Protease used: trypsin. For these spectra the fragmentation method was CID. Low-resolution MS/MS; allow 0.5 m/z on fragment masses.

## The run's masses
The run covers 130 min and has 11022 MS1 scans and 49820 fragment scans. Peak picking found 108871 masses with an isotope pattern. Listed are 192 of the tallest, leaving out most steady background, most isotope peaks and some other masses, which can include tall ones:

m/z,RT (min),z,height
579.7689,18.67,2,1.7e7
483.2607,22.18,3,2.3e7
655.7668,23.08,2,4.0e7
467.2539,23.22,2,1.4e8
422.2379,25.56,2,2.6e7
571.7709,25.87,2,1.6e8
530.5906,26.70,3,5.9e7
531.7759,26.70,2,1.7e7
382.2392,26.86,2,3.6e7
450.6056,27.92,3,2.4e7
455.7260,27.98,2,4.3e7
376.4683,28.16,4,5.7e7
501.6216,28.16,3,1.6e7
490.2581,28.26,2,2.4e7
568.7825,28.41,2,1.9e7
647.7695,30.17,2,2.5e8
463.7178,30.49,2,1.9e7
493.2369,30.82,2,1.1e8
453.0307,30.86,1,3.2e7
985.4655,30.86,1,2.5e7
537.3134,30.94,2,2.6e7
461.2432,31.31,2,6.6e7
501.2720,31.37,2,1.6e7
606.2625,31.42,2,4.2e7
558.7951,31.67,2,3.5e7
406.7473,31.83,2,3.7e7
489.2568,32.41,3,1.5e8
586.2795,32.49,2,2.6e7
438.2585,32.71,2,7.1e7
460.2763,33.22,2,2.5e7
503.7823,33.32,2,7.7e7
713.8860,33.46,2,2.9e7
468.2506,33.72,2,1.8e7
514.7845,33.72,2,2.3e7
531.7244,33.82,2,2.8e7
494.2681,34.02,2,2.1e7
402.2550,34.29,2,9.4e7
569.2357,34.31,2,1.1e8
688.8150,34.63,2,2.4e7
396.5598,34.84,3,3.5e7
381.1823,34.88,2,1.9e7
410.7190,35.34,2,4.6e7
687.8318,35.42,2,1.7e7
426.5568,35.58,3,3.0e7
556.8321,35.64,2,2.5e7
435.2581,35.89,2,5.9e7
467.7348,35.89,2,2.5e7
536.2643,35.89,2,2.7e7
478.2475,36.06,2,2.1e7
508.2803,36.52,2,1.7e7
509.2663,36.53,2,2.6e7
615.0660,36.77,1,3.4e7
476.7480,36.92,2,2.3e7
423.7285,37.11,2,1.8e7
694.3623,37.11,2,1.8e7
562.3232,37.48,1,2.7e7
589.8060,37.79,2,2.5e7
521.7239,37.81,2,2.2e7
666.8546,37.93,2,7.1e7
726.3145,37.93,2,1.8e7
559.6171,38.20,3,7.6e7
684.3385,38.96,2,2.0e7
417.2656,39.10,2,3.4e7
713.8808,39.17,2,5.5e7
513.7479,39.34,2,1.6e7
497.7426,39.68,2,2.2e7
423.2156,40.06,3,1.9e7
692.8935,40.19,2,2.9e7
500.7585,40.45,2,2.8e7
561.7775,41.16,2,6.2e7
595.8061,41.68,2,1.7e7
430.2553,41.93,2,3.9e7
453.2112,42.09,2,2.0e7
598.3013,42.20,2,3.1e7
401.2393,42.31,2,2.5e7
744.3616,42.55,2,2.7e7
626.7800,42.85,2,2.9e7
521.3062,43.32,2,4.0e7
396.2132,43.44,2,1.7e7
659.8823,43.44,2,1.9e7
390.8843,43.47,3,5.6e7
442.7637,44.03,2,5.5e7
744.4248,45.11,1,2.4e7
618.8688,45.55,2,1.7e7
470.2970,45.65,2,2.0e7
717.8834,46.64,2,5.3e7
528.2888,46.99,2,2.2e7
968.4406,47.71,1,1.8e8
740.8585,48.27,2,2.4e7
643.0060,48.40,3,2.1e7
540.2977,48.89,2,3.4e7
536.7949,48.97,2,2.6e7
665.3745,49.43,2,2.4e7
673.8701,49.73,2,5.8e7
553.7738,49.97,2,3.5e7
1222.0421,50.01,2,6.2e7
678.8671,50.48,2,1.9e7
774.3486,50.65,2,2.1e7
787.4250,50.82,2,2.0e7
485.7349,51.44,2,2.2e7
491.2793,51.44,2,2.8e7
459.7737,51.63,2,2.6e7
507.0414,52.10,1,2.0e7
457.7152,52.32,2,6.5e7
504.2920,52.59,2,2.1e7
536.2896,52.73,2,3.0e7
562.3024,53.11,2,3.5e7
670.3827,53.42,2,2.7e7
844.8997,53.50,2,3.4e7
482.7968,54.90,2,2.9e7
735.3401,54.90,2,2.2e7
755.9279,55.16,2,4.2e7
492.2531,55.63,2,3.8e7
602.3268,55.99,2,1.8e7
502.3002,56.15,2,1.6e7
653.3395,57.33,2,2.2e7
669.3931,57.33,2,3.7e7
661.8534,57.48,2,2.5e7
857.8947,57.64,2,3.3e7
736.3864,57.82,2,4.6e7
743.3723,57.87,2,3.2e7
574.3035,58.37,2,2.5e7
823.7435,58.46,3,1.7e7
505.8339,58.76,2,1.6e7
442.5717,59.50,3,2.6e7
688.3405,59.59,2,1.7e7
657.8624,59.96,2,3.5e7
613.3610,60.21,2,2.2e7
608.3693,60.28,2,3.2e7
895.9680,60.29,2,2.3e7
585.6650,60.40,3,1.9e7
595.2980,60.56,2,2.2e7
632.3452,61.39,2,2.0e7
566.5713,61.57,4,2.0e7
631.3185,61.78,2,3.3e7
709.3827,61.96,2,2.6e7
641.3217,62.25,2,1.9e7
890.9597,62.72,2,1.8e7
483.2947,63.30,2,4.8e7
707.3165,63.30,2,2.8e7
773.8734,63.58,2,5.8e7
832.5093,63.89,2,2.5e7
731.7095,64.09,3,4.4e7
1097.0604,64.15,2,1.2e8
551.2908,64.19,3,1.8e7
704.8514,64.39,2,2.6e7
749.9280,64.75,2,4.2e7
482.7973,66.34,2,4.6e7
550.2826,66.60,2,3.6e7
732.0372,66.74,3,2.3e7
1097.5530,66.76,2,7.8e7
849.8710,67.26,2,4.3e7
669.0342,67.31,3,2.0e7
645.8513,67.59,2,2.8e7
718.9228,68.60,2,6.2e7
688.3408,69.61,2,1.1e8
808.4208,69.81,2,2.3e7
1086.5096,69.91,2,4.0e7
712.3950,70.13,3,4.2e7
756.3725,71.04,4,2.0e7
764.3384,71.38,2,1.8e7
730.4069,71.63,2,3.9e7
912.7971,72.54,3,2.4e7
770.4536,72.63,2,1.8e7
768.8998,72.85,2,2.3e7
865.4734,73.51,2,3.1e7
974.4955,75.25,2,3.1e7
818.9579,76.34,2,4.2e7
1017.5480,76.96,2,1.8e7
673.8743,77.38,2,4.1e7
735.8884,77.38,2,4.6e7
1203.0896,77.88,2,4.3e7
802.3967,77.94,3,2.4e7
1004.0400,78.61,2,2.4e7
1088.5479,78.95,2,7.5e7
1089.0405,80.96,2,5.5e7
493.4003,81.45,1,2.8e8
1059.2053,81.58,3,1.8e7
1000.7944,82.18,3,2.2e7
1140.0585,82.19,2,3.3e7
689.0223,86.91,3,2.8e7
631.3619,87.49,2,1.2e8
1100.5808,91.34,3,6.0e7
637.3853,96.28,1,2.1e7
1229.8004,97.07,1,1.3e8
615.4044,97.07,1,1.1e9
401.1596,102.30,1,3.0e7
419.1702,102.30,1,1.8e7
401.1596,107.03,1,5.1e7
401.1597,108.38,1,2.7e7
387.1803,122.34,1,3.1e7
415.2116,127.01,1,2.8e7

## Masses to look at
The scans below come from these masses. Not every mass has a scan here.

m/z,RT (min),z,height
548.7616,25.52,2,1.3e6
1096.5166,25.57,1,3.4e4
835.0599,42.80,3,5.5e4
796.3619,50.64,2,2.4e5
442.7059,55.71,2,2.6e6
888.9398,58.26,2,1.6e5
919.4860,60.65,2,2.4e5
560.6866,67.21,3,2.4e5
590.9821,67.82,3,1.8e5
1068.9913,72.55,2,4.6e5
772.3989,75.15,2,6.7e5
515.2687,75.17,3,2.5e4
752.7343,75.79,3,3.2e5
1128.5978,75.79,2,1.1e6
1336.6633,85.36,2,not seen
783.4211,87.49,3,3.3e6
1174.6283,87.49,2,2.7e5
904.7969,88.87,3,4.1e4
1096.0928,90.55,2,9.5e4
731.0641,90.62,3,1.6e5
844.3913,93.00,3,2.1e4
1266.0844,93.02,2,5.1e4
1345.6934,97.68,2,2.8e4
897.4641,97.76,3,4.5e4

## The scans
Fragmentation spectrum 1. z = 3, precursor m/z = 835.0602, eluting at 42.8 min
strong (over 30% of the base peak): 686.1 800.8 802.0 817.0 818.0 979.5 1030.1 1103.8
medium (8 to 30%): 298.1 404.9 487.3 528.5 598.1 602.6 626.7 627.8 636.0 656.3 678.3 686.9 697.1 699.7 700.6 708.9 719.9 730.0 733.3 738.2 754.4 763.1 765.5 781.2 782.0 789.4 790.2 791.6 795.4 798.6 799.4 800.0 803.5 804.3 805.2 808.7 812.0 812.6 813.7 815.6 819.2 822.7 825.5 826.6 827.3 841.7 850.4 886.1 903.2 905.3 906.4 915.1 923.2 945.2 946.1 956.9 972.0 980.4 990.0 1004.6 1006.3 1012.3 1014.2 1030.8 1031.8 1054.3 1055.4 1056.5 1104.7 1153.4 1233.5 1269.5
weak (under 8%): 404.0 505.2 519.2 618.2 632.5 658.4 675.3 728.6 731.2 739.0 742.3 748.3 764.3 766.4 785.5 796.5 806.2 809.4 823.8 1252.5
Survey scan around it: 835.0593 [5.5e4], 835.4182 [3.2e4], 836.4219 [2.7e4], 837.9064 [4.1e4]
First choice: TPVFTEEVPGENAEGEGMKQPEK
Confidence in the match: 0.90
Matched peaks: {"298.1": "b3", "602.6": "y11++", "675.3": "b6", "686.1": "b13++", "800.8": "y15++", "804.3": "b7", "805.2": "b7 iso1", "850.4": "y16++", "915.1": "y17++", "979.5": "y18++", "1030.1": "y19++", "1103.8": "y20++"}

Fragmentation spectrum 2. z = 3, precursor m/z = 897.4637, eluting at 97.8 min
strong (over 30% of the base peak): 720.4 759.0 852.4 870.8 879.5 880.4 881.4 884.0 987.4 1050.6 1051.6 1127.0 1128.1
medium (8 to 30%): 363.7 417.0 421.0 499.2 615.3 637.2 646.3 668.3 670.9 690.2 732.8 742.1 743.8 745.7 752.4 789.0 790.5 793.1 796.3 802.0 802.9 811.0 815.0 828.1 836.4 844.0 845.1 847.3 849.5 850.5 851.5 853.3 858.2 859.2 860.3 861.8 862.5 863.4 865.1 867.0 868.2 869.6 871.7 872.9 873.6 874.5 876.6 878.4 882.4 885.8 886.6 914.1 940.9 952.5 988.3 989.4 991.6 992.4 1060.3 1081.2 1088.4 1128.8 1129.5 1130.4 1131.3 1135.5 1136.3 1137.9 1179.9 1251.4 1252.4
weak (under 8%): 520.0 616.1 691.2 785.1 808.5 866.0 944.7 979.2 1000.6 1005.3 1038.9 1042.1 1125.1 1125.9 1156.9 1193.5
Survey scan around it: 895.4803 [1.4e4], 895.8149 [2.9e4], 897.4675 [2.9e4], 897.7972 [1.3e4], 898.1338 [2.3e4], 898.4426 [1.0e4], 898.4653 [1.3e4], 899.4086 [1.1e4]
First choice: VLIDNIEDFAPIVYTPTVGLVC(+57.02)QN
Confidence in the match: 0.85
Matched peaks: {"421.0": "y3", "520.0": "y4", "615.3": "y5-H2O", "668.3": "b6", "670.9": "b12++", "690.2": "y6", "720.4": "b13++", "802.0": "b14++", "852.4": "b15++", "987.4": "y9", "988.3": "y9 iso1", "1088.4": "y10", "1251.4": "y11", "1252.4": "y11 iso1"}

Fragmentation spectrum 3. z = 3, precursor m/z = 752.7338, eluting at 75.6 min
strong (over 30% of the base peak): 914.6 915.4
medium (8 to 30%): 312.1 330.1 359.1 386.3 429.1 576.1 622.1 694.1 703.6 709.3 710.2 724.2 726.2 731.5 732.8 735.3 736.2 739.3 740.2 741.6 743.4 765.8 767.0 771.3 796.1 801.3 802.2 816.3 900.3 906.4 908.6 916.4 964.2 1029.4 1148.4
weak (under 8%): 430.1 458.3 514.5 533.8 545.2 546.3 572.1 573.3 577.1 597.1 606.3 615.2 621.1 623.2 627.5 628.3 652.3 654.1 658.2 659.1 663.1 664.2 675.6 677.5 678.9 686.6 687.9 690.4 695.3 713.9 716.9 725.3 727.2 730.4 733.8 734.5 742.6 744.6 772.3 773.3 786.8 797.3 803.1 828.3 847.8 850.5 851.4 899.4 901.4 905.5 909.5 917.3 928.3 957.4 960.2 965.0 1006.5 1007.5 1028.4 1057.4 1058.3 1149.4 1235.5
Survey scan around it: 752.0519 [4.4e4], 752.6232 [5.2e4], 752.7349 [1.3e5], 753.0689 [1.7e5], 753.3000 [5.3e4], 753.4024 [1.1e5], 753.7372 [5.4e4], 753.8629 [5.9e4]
First choice: DTIVPVVNNYLQEPTDLVAR
Confidence in the match: 0.99
Matched peaks: {"312.1": "b3-H2O", "330.1": "b3", "386.3": "y7++", "429.1": "b4", "430.1": "b4 iso1", "724.2": "b7", "725.3": "b7 iso1", "743.4": "b13++", "767.0": "y13++", "771.3": "y7", "772.3": "y7 iso1", "816.3": "y14++", "900.3": "y8", "901.4": "y8 iso1", "914.6": "y16++", "964.2": "y17++", "1028.4": "y9"}

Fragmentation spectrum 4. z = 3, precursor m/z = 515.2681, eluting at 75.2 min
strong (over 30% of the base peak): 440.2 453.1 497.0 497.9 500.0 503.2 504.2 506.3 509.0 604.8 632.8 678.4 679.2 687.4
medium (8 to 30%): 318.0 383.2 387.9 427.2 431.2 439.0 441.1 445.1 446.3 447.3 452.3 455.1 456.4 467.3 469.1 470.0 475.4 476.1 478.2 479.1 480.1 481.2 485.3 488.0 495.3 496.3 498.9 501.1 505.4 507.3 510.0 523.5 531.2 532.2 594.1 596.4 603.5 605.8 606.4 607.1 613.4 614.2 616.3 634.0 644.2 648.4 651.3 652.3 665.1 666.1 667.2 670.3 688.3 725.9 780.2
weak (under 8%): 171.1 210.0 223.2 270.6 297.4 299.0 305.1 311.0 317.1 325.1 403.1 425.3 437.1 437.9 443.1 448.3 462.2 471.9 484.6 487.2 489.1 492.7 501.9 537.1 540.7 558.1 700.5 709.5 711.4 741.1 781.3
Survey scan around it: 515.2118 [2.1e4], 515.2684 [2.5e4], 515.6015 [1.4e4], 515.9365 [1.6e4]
First choice: GLFYALDLGGTNFR
Confidence in the match: 0.99
Matched peaks: {"171.1": "b2", "318.0": "b3", "440.2": "y8++", "447.3": "b8++", "481.2": "b4", "497.0": "y9++", "594.1": "y5", "651.3": "y6", "687.4": "y12++", "780.2": "b7"}

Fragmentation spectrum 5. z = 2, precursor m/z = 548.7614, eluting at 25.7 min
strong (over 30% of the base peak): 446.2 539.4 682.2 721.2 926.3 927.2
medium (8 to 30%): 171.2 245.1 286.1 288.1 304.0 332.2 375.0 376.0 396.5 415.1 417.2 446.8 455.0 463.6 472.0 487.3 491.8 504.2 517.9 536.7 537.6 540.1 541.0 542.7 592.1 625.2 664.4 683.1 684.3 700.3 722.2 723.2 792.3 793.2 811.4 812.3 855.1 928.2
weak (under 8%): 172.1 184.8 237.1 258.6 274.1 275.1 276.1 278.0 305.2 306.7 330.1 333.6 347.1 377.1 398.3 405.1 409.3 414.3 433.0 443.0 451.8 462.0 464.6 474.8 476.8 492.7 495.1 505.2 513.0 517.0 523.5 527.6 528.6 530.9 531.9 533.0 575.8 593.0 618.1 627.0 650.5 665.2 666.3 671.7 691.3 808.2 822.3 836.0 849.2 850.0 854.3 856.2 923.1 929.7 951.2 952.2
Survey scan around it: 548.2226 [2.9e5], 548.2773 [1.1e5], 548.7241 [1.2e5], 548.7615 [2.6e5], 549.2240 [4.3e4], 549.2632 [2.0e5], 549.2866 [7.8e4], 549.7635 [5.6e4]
First choice: AVDEGYDVTK
Confidence in the match: 0.99
Matched peaks: {"171.2": "b2", "286.1": "b3", "347.1": "y3", "415.1": "b4", "463.6": "y8++", "472.0": "b5", "539.4": "p-H2O++", "625.2": "y5", "682.2": "y6", "683.1": "y6 iso1", "811.4": "y7", "849.2": "b8", "926.3": "y8", "927.2": "y8 iso1"}

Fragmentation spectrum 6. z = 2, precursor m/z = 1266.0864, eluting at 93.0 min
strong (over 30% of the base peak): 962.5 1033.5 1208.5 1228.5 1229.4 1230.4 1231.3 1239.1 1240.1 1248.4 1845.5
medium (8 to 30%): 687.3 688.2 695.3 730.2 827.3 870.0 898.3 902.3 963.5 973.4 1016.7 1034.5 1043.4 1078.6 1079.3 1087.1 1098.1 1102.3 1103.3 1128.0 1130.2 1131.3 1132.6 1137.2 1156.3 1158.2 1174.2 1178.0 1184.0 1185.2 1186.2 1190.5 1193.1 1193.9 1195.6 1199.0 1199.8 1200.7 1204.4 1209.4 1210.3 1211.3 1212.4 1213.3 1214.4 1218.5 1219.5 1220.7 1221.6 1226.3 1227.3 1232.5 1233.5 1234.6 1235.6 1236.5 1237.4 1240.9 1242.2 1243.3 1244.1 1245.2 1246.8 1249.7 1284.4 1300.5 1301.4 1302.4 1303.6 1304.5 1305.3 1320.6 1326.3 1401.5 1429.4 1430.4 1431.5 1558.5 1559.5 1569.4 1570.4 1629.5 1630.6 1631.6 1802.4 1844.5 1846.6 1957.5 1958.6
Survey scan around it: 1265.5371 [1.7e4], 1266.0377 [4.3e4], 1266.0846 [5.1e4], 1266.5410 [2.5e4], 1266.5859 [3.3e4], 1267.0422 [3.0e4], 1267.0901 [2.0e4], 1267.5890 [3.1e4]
First choice: QFGGFVSDYEVAEEASQLQADLAG
Confidence in the match: 0.85
Matched peaks: {"687.3": "y7", "688.2": "y7 iso1", "902.3": "y9", "973.4": "y10", "1102.3": "y11", "1130.2": "b10", "1131.3": "b10 iso1", "1212.4": "b11-NH3", "1229.4": "b11", "1230.4": "b11 iso1", "1231.3": "y12", "1232.5": "y12 iso1", "1284.4": "y13-H2O", "1300.5": "b12", "1301.4": "b12 iso1", "1302.4": "y13", "1401.5": "y14", "1429.4": "b13", "1430.4": "b13 iso1", "1558.5": "b14", "1629.5": "b15", "1630.6": "b15 iso1"}

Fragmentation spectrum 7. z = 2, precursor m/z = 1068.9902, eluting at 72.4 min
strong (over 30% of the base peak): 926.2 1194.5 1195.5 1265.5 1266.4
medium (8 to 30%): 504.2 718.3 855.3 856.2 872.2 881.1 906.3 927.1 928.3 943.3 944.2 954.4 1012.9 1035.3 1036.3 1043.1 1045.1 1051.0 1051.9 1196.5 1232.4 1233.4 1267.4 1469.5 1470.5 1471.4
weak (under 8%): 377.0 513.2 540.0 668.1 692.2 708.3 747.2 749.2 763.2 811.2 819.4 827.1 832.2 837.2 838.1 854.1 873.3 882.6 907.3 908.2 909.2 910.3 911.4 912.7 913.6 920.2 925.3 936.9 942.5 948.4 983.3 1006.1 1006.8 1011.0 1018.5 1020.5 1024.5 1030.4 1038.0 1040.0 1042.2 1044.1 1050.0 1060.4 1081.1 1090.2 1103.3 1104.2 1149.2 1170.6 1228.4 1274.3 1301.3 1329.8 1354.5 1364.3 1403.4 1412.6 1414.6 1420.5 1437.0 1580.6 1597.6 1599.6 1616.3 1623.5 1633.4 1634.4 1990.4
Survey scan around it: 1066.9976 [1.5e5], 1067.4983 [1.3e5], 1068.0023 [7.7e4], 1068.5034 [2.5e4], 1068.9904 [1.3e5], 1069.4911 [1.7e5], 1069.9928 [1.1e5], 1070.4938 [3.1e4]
First choice: DNFYQGFAPDYTTIDLEK
Confidence in the match: 0.99
Matched peaks: {"377.0": "b3", "504.2": "y4", "540.0": "b4", "668.1": "b5", "718.3": "y6", "819.4": "y7", "855.3": "b7-NH3", "856.2": "b7-NH3 iso1", "872.2": "b7", "873.3": "b7 iso1", "881.1": "y15++", "925.3": "b8-H2O", "926.2": "b8-NH3", "927.1": "b8-NH3 iso1", "943.3": "b8", "954.4": "y16++", "1194.5": "y10", "1195.5": "y10 iso1", "1265.5": "y11", "1266.4": "y11 iso1", "1301.3": "b11-NH3", "1412.6": "y12", "1469.5": "y13", "1470.5": "y13 iso1", "1580.6": "y14-NH3", "1597.6": "y14"}

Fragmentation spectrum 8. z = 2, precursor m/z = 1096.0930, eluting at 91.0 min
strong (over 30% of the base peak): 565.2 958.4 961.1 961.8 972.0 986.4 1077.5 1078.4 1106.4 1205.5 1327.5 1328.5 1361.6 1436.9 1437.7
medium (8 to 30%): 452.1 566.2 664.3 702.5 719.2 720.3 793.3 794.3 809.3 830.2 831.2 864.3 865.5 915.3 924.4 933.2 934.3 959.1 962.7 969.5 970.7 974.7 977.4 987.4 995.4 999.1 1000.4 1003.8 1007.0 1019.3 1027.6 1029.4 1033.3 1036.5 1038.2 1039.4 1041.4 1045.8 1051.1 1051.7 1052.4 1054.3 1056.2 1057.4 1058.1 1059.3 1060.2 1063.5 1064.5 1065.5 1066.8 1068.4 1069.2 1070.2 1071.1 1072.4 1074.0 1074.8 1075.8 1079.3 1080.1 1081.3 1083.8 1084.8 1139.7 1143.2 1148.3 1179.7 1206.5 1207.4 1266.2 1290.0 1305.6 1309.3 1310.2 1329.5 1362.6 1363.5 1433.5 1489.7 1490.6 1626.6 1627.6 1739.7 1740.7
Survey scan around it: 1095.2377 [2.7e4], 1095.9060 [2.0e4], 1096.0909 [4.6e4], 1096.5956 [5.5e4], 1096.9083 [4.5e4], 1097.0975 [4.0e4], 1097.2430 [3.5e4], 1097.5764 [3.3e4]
First choice: LAQIFEGAGVVEIAEVIYNR
Confidence in the match: 0.99
Matched peaks: {"452.1": "y3", "565.2": "y4", "566.2": "y4 iso1", "664.3": "y5", "793.3": "y6", "794.3": "y6 iso1", "830.2": "b8", "864.3": "y7", "977.4": "y8", "986.4": "b10", "987.4": "b10 iso1", "1039.4": "y19++", "1068.4": "b11-NH3", "1106.4": "y9", "1205.5": "y10", "1206.5": "y10 iso1", "1327.5": "b13", "1328.5": "b13 iso1", "1361.6": "y12", "1362.6": "y12 iso1", "1489.7": "y14", "1490.6": "y14 iso1"}

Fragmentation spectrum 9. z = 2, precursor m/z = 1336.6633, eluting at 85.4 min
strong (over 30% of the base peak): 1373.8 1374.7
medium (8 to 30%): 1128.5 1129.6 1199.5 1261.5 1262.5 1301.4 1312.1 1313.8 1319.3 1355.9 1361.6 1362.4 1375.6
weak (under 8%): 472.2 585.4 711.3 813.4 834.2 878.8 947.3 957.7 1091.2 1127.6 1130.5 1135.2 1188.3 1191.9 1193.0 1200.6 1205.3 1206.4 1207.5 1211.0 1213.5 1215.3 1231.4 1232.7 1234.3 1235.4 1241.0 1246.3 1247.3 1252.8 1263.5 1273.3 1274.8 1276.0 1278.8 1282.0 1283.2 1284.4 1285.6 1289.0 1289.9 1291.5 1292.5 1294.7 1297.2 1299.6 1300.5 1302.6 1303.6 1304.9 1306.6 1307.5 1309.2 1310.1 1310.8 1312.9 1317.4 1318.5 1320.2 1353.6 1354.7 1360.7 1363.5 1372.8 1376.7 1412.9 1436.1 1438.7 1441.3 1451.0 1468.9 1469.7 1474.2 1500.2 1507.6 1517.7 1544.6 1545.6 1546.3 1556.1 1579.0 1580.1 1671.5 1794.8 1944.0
First choice: EGISQDVC(+57.02)INDLEAPAFEVLPSLR
Confidence in the match: 0.40
Close rivals: QHYTVQEKDMTAIVHC(+57.02)LRTWR (confidence 0.20)
More than one sequence is compatible with the scan.
Matched peaks (top candidate): {"472.2": "y4", "585.4": "y5", "711.3": "b7-H2O", "813.4": "y7", "1128.5": "y10", "1129.6": "y10 iso1", "1199.5": "y11", "1200.6": "y11 iso1", "1213.5": "b11-H2O", "1231.4": "b11", "1544.6": "b14", "1545.6": "b14 iso1", "1944.0": "y17"}

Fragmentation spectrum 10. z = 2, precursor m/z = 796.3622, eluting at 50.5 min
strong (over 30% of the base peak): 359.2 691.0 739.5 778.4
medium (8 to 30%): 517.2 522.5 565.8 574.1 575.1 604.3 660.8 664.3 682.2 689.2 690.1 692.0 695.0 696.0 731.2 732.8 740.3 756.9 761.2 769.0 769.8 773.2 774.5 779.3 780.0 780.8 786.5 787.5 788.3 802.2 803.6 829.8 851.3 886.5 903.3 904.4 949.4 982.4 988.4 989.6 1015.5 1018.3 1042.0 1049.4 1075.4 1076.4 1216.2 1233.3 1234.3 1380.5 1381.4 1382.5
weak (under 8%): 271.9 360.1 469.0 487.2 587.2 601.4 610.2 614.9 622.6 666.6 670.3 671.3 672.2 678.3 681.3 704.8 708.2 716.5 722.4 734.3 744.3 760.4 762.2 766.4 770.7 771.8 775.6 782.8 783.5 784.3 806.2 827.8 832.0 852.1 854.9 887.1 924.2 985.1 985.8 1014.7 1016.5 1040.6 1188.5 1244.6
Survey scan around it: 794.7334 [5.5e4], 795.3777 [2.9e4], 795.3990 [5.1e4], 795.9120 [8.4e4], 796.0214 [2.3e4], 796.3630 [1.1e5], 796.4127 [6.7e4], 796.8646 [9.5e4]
First choice: NEC(+57.02)LSWLDSQPSR
Confidence in the match: 0.99
Matched peaks: {"359.2": "y3", "360.1": "y3 iso1", "487.2": "y4", "517.2": "b4", "574.1": "y5", "587.2": "b5-NH3", "604.3": "b5", "671.3": "y6-H2O", "689.2": "y6", "690.1": "y6 iso1", "739.5": "y12++", "773.2": "b6-NH3", "787.5": "p-H2O++", "802.2": "y7", "903.3": "b7", "904.4": "b7 iso1", "988.4": "y8", "989.6": "y8 iso1", "1018.3": "b8", "1075.4": "y9", "1188.5": "y10", "1233.3": "b10", "1234.3": "b10 iso1"}

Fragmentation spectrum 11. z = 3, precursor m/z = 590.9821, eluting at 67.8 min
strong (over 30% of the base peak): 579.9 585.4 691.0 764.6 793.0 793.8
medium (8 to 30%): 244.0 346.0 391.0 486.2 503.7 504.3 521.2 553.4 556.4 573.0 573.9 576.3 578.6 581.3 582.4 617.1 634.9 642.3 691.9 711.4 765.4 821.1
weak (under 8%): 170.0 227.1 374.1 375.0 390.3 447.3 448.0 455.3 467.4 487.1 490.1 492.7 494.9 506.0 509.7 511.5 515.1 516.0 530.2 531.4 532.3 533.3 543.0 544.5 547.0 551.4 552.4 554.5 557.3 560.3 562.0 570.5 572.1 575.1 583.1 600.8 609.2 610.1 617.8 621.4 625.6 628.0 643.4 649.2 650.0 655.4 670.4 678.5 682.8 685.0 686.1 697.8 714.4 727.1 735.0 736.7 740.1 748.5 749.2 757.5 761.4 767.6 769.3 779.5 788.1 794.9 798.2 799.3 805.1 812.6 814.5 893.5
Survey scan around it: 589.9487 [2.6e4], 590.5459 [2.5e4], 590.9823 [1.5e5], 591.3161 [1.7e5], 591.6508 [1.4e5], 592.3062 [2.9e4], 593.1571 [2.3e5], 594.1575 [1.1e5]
First choice: WGFFQVINHGVPLEK
Confidence in the match: 0.99
Matched peaks: {"244.0": "b2", "391.0": "b3", "486.2": "y4", "487.1": "y4 iso1", "503.7": "y9++", "553.4": "y10++", "556.4": "b9-H2O++", "585.4": "y5", "642.3": "y6", "691.0": "y12++", "764.6": "y13++", "779.5": "y7", "793.0": "y14++", "893.5": "y8"}

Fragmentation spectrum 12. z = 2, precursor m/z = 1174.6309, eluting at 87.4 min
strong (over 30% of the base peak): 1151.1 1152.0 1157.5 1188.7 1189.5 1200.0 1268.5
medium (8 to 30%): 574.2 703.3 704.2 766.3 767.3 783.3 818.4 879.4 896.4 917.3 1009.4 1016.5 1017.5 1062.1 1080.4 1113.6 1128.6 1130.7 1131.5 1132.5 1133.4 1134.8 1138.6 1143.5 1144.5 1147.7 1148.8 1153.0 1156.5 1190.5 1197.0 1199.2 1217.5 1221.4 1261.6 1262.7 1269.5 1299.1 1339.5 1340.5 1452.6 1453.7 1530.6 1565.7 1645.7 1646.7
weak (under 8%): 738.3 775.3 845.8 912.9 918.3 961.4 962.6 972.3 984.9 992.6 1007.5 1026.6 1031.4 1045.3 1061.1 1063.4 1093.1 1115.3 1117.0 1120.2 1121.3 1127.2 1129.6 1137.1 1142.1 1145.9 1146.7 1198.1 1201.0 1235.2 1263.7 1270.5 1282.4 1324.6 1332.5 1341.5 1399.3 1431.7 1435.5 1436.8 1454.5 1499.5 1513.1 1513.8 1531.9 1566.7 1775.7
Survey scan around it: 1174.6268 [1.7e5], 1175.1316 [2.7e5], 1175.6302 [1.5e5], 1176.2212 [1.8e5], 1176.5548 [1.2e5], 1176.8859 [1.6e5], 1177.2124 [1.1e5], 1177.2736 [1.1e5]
First choice: LIAELNEILAHDVVDEAGLWK
Confidence in the match: 0.99
Matched peaks: {"574.2": "y5", "703.3": "y6", "704.2": "y6 iso1", "766.3": "b7-NH3", "783.3": "b7", "818.4": "y7", "879.4": "b8-NH3", "896.4": "b8", "917.3": "y8", "918.3": "y8 iso1", "961.4": "y17++", "992.6": "b9-NH3", "1009.4": "b9", "1016.5": "y9", "1063.4": "b10-NH3", "1131.5": "y10", "1217.5": "b11", "1268.5": "y11", "1269.5": "y11 iso1", "1332.5": "b12", "1339.5": "y12", "1340.5": "y12 iso1", "1431.7": "b13", "1452.6": "y13", "1453.7": "y13 iso1", "1513.8": "b14-NH3", "1530.6": "b14", "1565.7": "y14", "1566.7": "y14 iso1", "1645.7": "b15", "1646.7": "b15 iso1"}

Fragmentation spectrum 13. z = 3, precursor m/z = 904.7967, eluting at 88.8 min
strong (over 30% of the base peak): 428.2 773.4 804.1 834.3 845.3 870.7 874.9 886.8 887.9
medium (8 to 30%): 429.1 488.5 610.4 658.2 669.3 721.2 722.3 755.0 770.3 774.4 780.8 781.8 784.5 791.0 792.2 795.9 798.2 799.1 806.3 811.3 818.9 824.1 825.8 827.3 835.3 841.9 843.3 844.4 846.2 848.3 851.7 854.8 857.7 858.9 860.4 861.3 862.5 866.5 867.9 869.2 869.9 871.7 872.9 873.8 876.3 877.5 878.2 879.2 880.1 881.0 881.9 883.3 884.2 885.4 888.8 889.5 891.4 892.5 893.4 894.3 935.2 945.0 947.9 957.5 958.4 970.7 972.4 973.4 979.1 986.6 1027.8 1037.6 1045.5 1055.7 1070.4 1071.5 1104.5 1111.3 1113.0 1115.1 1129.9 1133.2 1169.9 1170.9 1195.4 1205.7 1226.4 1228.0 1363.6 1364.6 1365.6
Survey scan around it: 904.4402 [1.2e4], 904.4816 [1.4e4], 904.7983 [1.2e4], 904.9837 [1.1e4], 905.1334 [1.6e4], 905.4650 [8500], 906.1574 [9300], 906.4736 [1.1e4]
First choice: IEN(+0.98)VEGLTHFDEILQEADGIILSR
Confidence in the match: 0.50
Close rivals: IENVEGLTHFDEILQ(+0.98)EADGIILSR (confidence 0.05)
The fragments leave the site open.
Matched peaks (top candidate): {"488.5": "y4", "658.2": "y6", "773.4": "y7", "774.4": "y7 iso1", "844.4": "y8", "870.7": "b15++", "935.2": "b16++", "973.4": "y9", "979.1": "y17++", "1113.0": "b20++", "1226.4": "b22++"}

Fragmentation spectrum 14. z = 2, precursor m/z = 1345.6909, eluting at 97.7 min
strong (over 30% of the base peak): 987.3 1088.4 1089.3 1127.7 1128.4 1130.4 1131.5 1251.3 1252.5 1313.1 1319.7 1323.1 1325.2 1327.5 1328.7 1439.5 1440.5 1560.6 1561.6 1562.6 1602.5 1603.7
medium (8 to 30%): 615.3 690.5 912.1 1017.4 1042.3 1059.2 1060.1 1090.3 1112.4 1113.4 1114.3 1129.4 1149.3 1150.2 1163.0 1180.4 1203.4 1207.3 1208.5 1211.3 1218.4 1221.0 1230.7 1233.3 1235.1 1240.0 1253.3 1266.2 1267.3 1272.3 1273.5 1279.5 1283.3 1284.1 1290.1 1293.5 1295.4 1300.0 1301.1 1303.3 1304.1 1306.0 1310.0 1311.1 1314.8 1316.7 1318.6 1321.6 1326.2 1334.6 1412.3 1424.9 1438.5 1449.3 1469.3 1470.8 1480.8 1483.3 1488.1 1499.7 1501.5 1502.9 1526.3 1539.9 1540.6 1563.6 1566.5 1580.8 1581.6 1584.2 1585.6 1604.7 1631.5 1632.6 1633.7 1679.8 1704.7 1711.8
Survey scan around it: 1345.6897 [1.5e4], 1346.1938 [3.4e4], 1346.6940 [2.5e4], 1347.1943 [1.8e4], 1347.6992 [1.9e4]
First choice: VLIDNIEDFAPIVYTPTVGLVC(+57.02)QN
Confidence in the match: 0.40
Matched peaks: {"912.1": "b8", "987.3": "y9", "1042.3": "b9-NH3", "1059.2": "b9", "1060.1": "b9 iso1", "1088.4": "y10", "1089.3": "y10 iso1", "1112.4": "b10-H2O", "1113.4": "b10-NH3", "1114.3": "b10-NH3 iso1", "1130.4": "b10", "1131.5": "b10 iso1", "1251.3": "y11", "1439.5": "b13", "1440.5": "b13 iso1", "1560.6": "y14", "1561.6": "y14 iso1", "1585.6": "b14-NH3", "1602.5": "b14", "1603.7": "b14 iso1", "1631.5": "y15"}

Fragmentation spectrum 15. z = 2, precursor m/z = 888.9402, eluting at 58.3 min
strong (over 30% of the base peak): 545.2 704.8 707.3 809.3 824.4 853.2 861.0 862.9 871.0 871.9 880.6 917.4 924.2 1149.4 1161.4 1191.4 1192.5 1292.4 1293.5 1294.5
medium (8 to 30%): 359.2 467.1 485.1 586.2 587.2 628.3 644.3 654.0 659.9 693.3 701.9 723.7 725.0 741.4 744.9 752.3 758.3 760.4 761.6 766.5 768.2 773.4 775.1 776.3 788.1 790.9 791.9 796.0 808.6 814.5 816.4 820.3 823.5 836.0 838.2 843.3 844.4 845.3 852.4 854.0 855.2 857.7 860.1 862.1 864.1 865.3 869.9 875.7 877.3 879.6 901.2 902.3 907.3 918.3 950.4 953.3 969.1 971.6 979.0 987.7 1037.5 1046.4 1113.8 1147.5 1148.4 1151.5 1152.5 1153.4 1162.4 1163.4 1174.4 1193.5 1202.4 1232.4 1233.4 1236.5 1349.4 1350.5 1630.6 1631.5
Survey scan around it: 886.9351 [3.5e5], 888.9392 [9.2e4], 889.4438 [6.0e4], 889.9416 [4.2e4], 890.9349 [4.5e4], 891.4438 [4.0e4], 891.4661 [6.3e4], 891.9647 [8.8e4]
First choice: AINSVMDEGSEVGELVK
Confidence in the match: 0.99
Matched peaks: {"359.2": "y3", "467.1": "b5-H2O", "485.1": "b5", "545.2": "y5", "644.3": "y6", "773.4": "y7", "843.3": "b8-NH3 or y8-NH3", "853.2": "y16++", "860.1": "b8 or y8", "917.4": "y9", "918.3": "y9 iso1", "1046.4": "y10", "1161.4": "y11", "1162.4": "y11 iso1", "1232.4": "b12", "1233.4": "b12 iso1", "1292.4": "y12", "1293.5": "y12 iso1", "1630.6": "b16", "1631.5": "b16 iso1"}

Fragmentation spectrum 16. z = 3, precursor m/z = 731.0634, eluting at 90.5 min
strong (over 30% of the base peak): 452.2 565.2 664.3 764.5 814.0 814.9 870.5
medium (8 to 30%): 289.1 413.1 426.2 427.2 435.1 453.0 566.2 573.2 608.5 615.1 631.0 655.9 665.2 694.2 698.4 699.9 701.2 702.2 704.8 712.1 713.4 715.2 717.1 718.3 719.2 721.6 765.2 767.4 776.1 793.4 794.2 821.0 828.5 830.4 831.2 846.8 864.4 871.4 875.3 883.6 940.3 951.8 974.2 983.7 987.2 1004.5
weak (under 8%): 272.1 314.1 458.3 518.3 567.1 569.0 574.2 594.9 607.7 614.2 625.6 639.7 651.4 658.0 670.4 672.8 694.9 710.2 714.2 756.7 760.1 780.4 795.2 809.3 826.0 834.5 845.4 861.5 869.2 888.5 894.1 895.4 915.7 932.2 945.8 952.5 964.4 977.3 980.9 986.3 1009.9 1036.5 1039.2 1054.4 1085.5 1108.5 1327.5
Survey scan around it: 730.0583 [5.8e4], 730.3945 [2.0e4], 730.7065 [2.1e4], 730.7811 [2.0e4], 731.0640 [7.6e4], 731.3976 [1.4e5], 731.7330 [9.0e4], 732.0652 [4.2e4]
Same neutral mass as scan 8, at another charge and at about the same time. Shared peaks include that scan's b8, y3, y4, y5, y6, y7 and y8.
First choice: LAQIFEGAGVVEIAEVIYNR
Confidence in the match: 0.99
Matched peaks: {"272.1": "y2-NH3", "289.1": "y2", "426.2": "b4", "435.1": "y3-NH3", "452.2": "y3", "453.0": "y3 iso1", "565.2": "y4", "566.2": "y4 iso1", "573.2": "b5", "664.3": "y5", "665.2": "y5 iso1", "699.9": "b14++", "702.2": "b6", "717.1": "y13++", "764.5": "b15++", "793.4": "y6", "794.2": "y6 iso1", "814.0": "b16++", "830.4": "b8", "864.4": "y7", "870.5": "b17++", "883.6": "y16++", "940.3": "y17++", "977.3": "y8", "1004.5": "y18++", "1085.5": "b11"}

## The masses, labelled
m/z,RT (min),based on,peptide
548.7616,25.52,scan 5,AVDEGYDVTK
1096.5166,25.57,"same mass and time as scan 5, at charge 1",AVDEGYDVTK
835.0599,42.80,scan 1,TPVFTEEVPGENAEGEGMKQPEK
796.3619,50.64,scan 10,NEC(+57.02)LSWLDSQPSR
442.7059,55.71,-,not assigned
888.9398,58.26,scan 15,AINSVMDEGSEVGELVK
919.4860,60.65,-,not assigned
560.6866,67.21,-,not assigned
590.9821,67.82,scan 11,WGFFQVINHGVPLEK
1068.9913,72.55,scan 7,DNFYQGFAPDYTTIDLEK
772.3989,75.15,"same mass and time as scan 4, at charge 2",GLFYALDLGGTNFR
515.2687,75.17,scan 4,GLFYALDLGGTNFR
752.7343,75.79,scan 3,DTIVPVVNNYLQEPTDLVAR
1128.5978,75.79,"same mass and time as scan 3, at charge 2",DTIVPVVNNYLQEPTDLVAR
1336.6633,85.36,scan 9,EGISQDVC(+57.02)INDLEAPAFEVLPSLR (only a guess)
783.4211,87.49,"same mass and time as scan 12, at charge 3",LIAELNEILAHDVVDEAGLWK
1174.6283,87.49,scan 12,LIAELNEILAHDVVDEAGLWK
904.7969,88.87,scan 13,IEN(+0.98)VEGLTHFDEILQEADGIILSR (uncertain)
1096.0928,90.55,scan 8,LAQIFEGAGVVEIAEVIYNR
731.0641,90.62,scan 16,LAQIFEGAGVVEIAEVIYNR
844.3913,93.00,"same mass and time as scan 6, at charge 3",QFGGFVSDYEVAEEASQLQADLAG
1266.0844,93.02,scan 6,QFGGFVSDYEVAEEASQLQADLAG
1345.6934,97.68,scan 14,VLIDNIEDFAPIVYTPTVGLVC(+57.02)QN (only a guess)
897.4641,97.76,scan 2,VLIDNIEDFAPIVYTPTVGLVC(+57.02)QN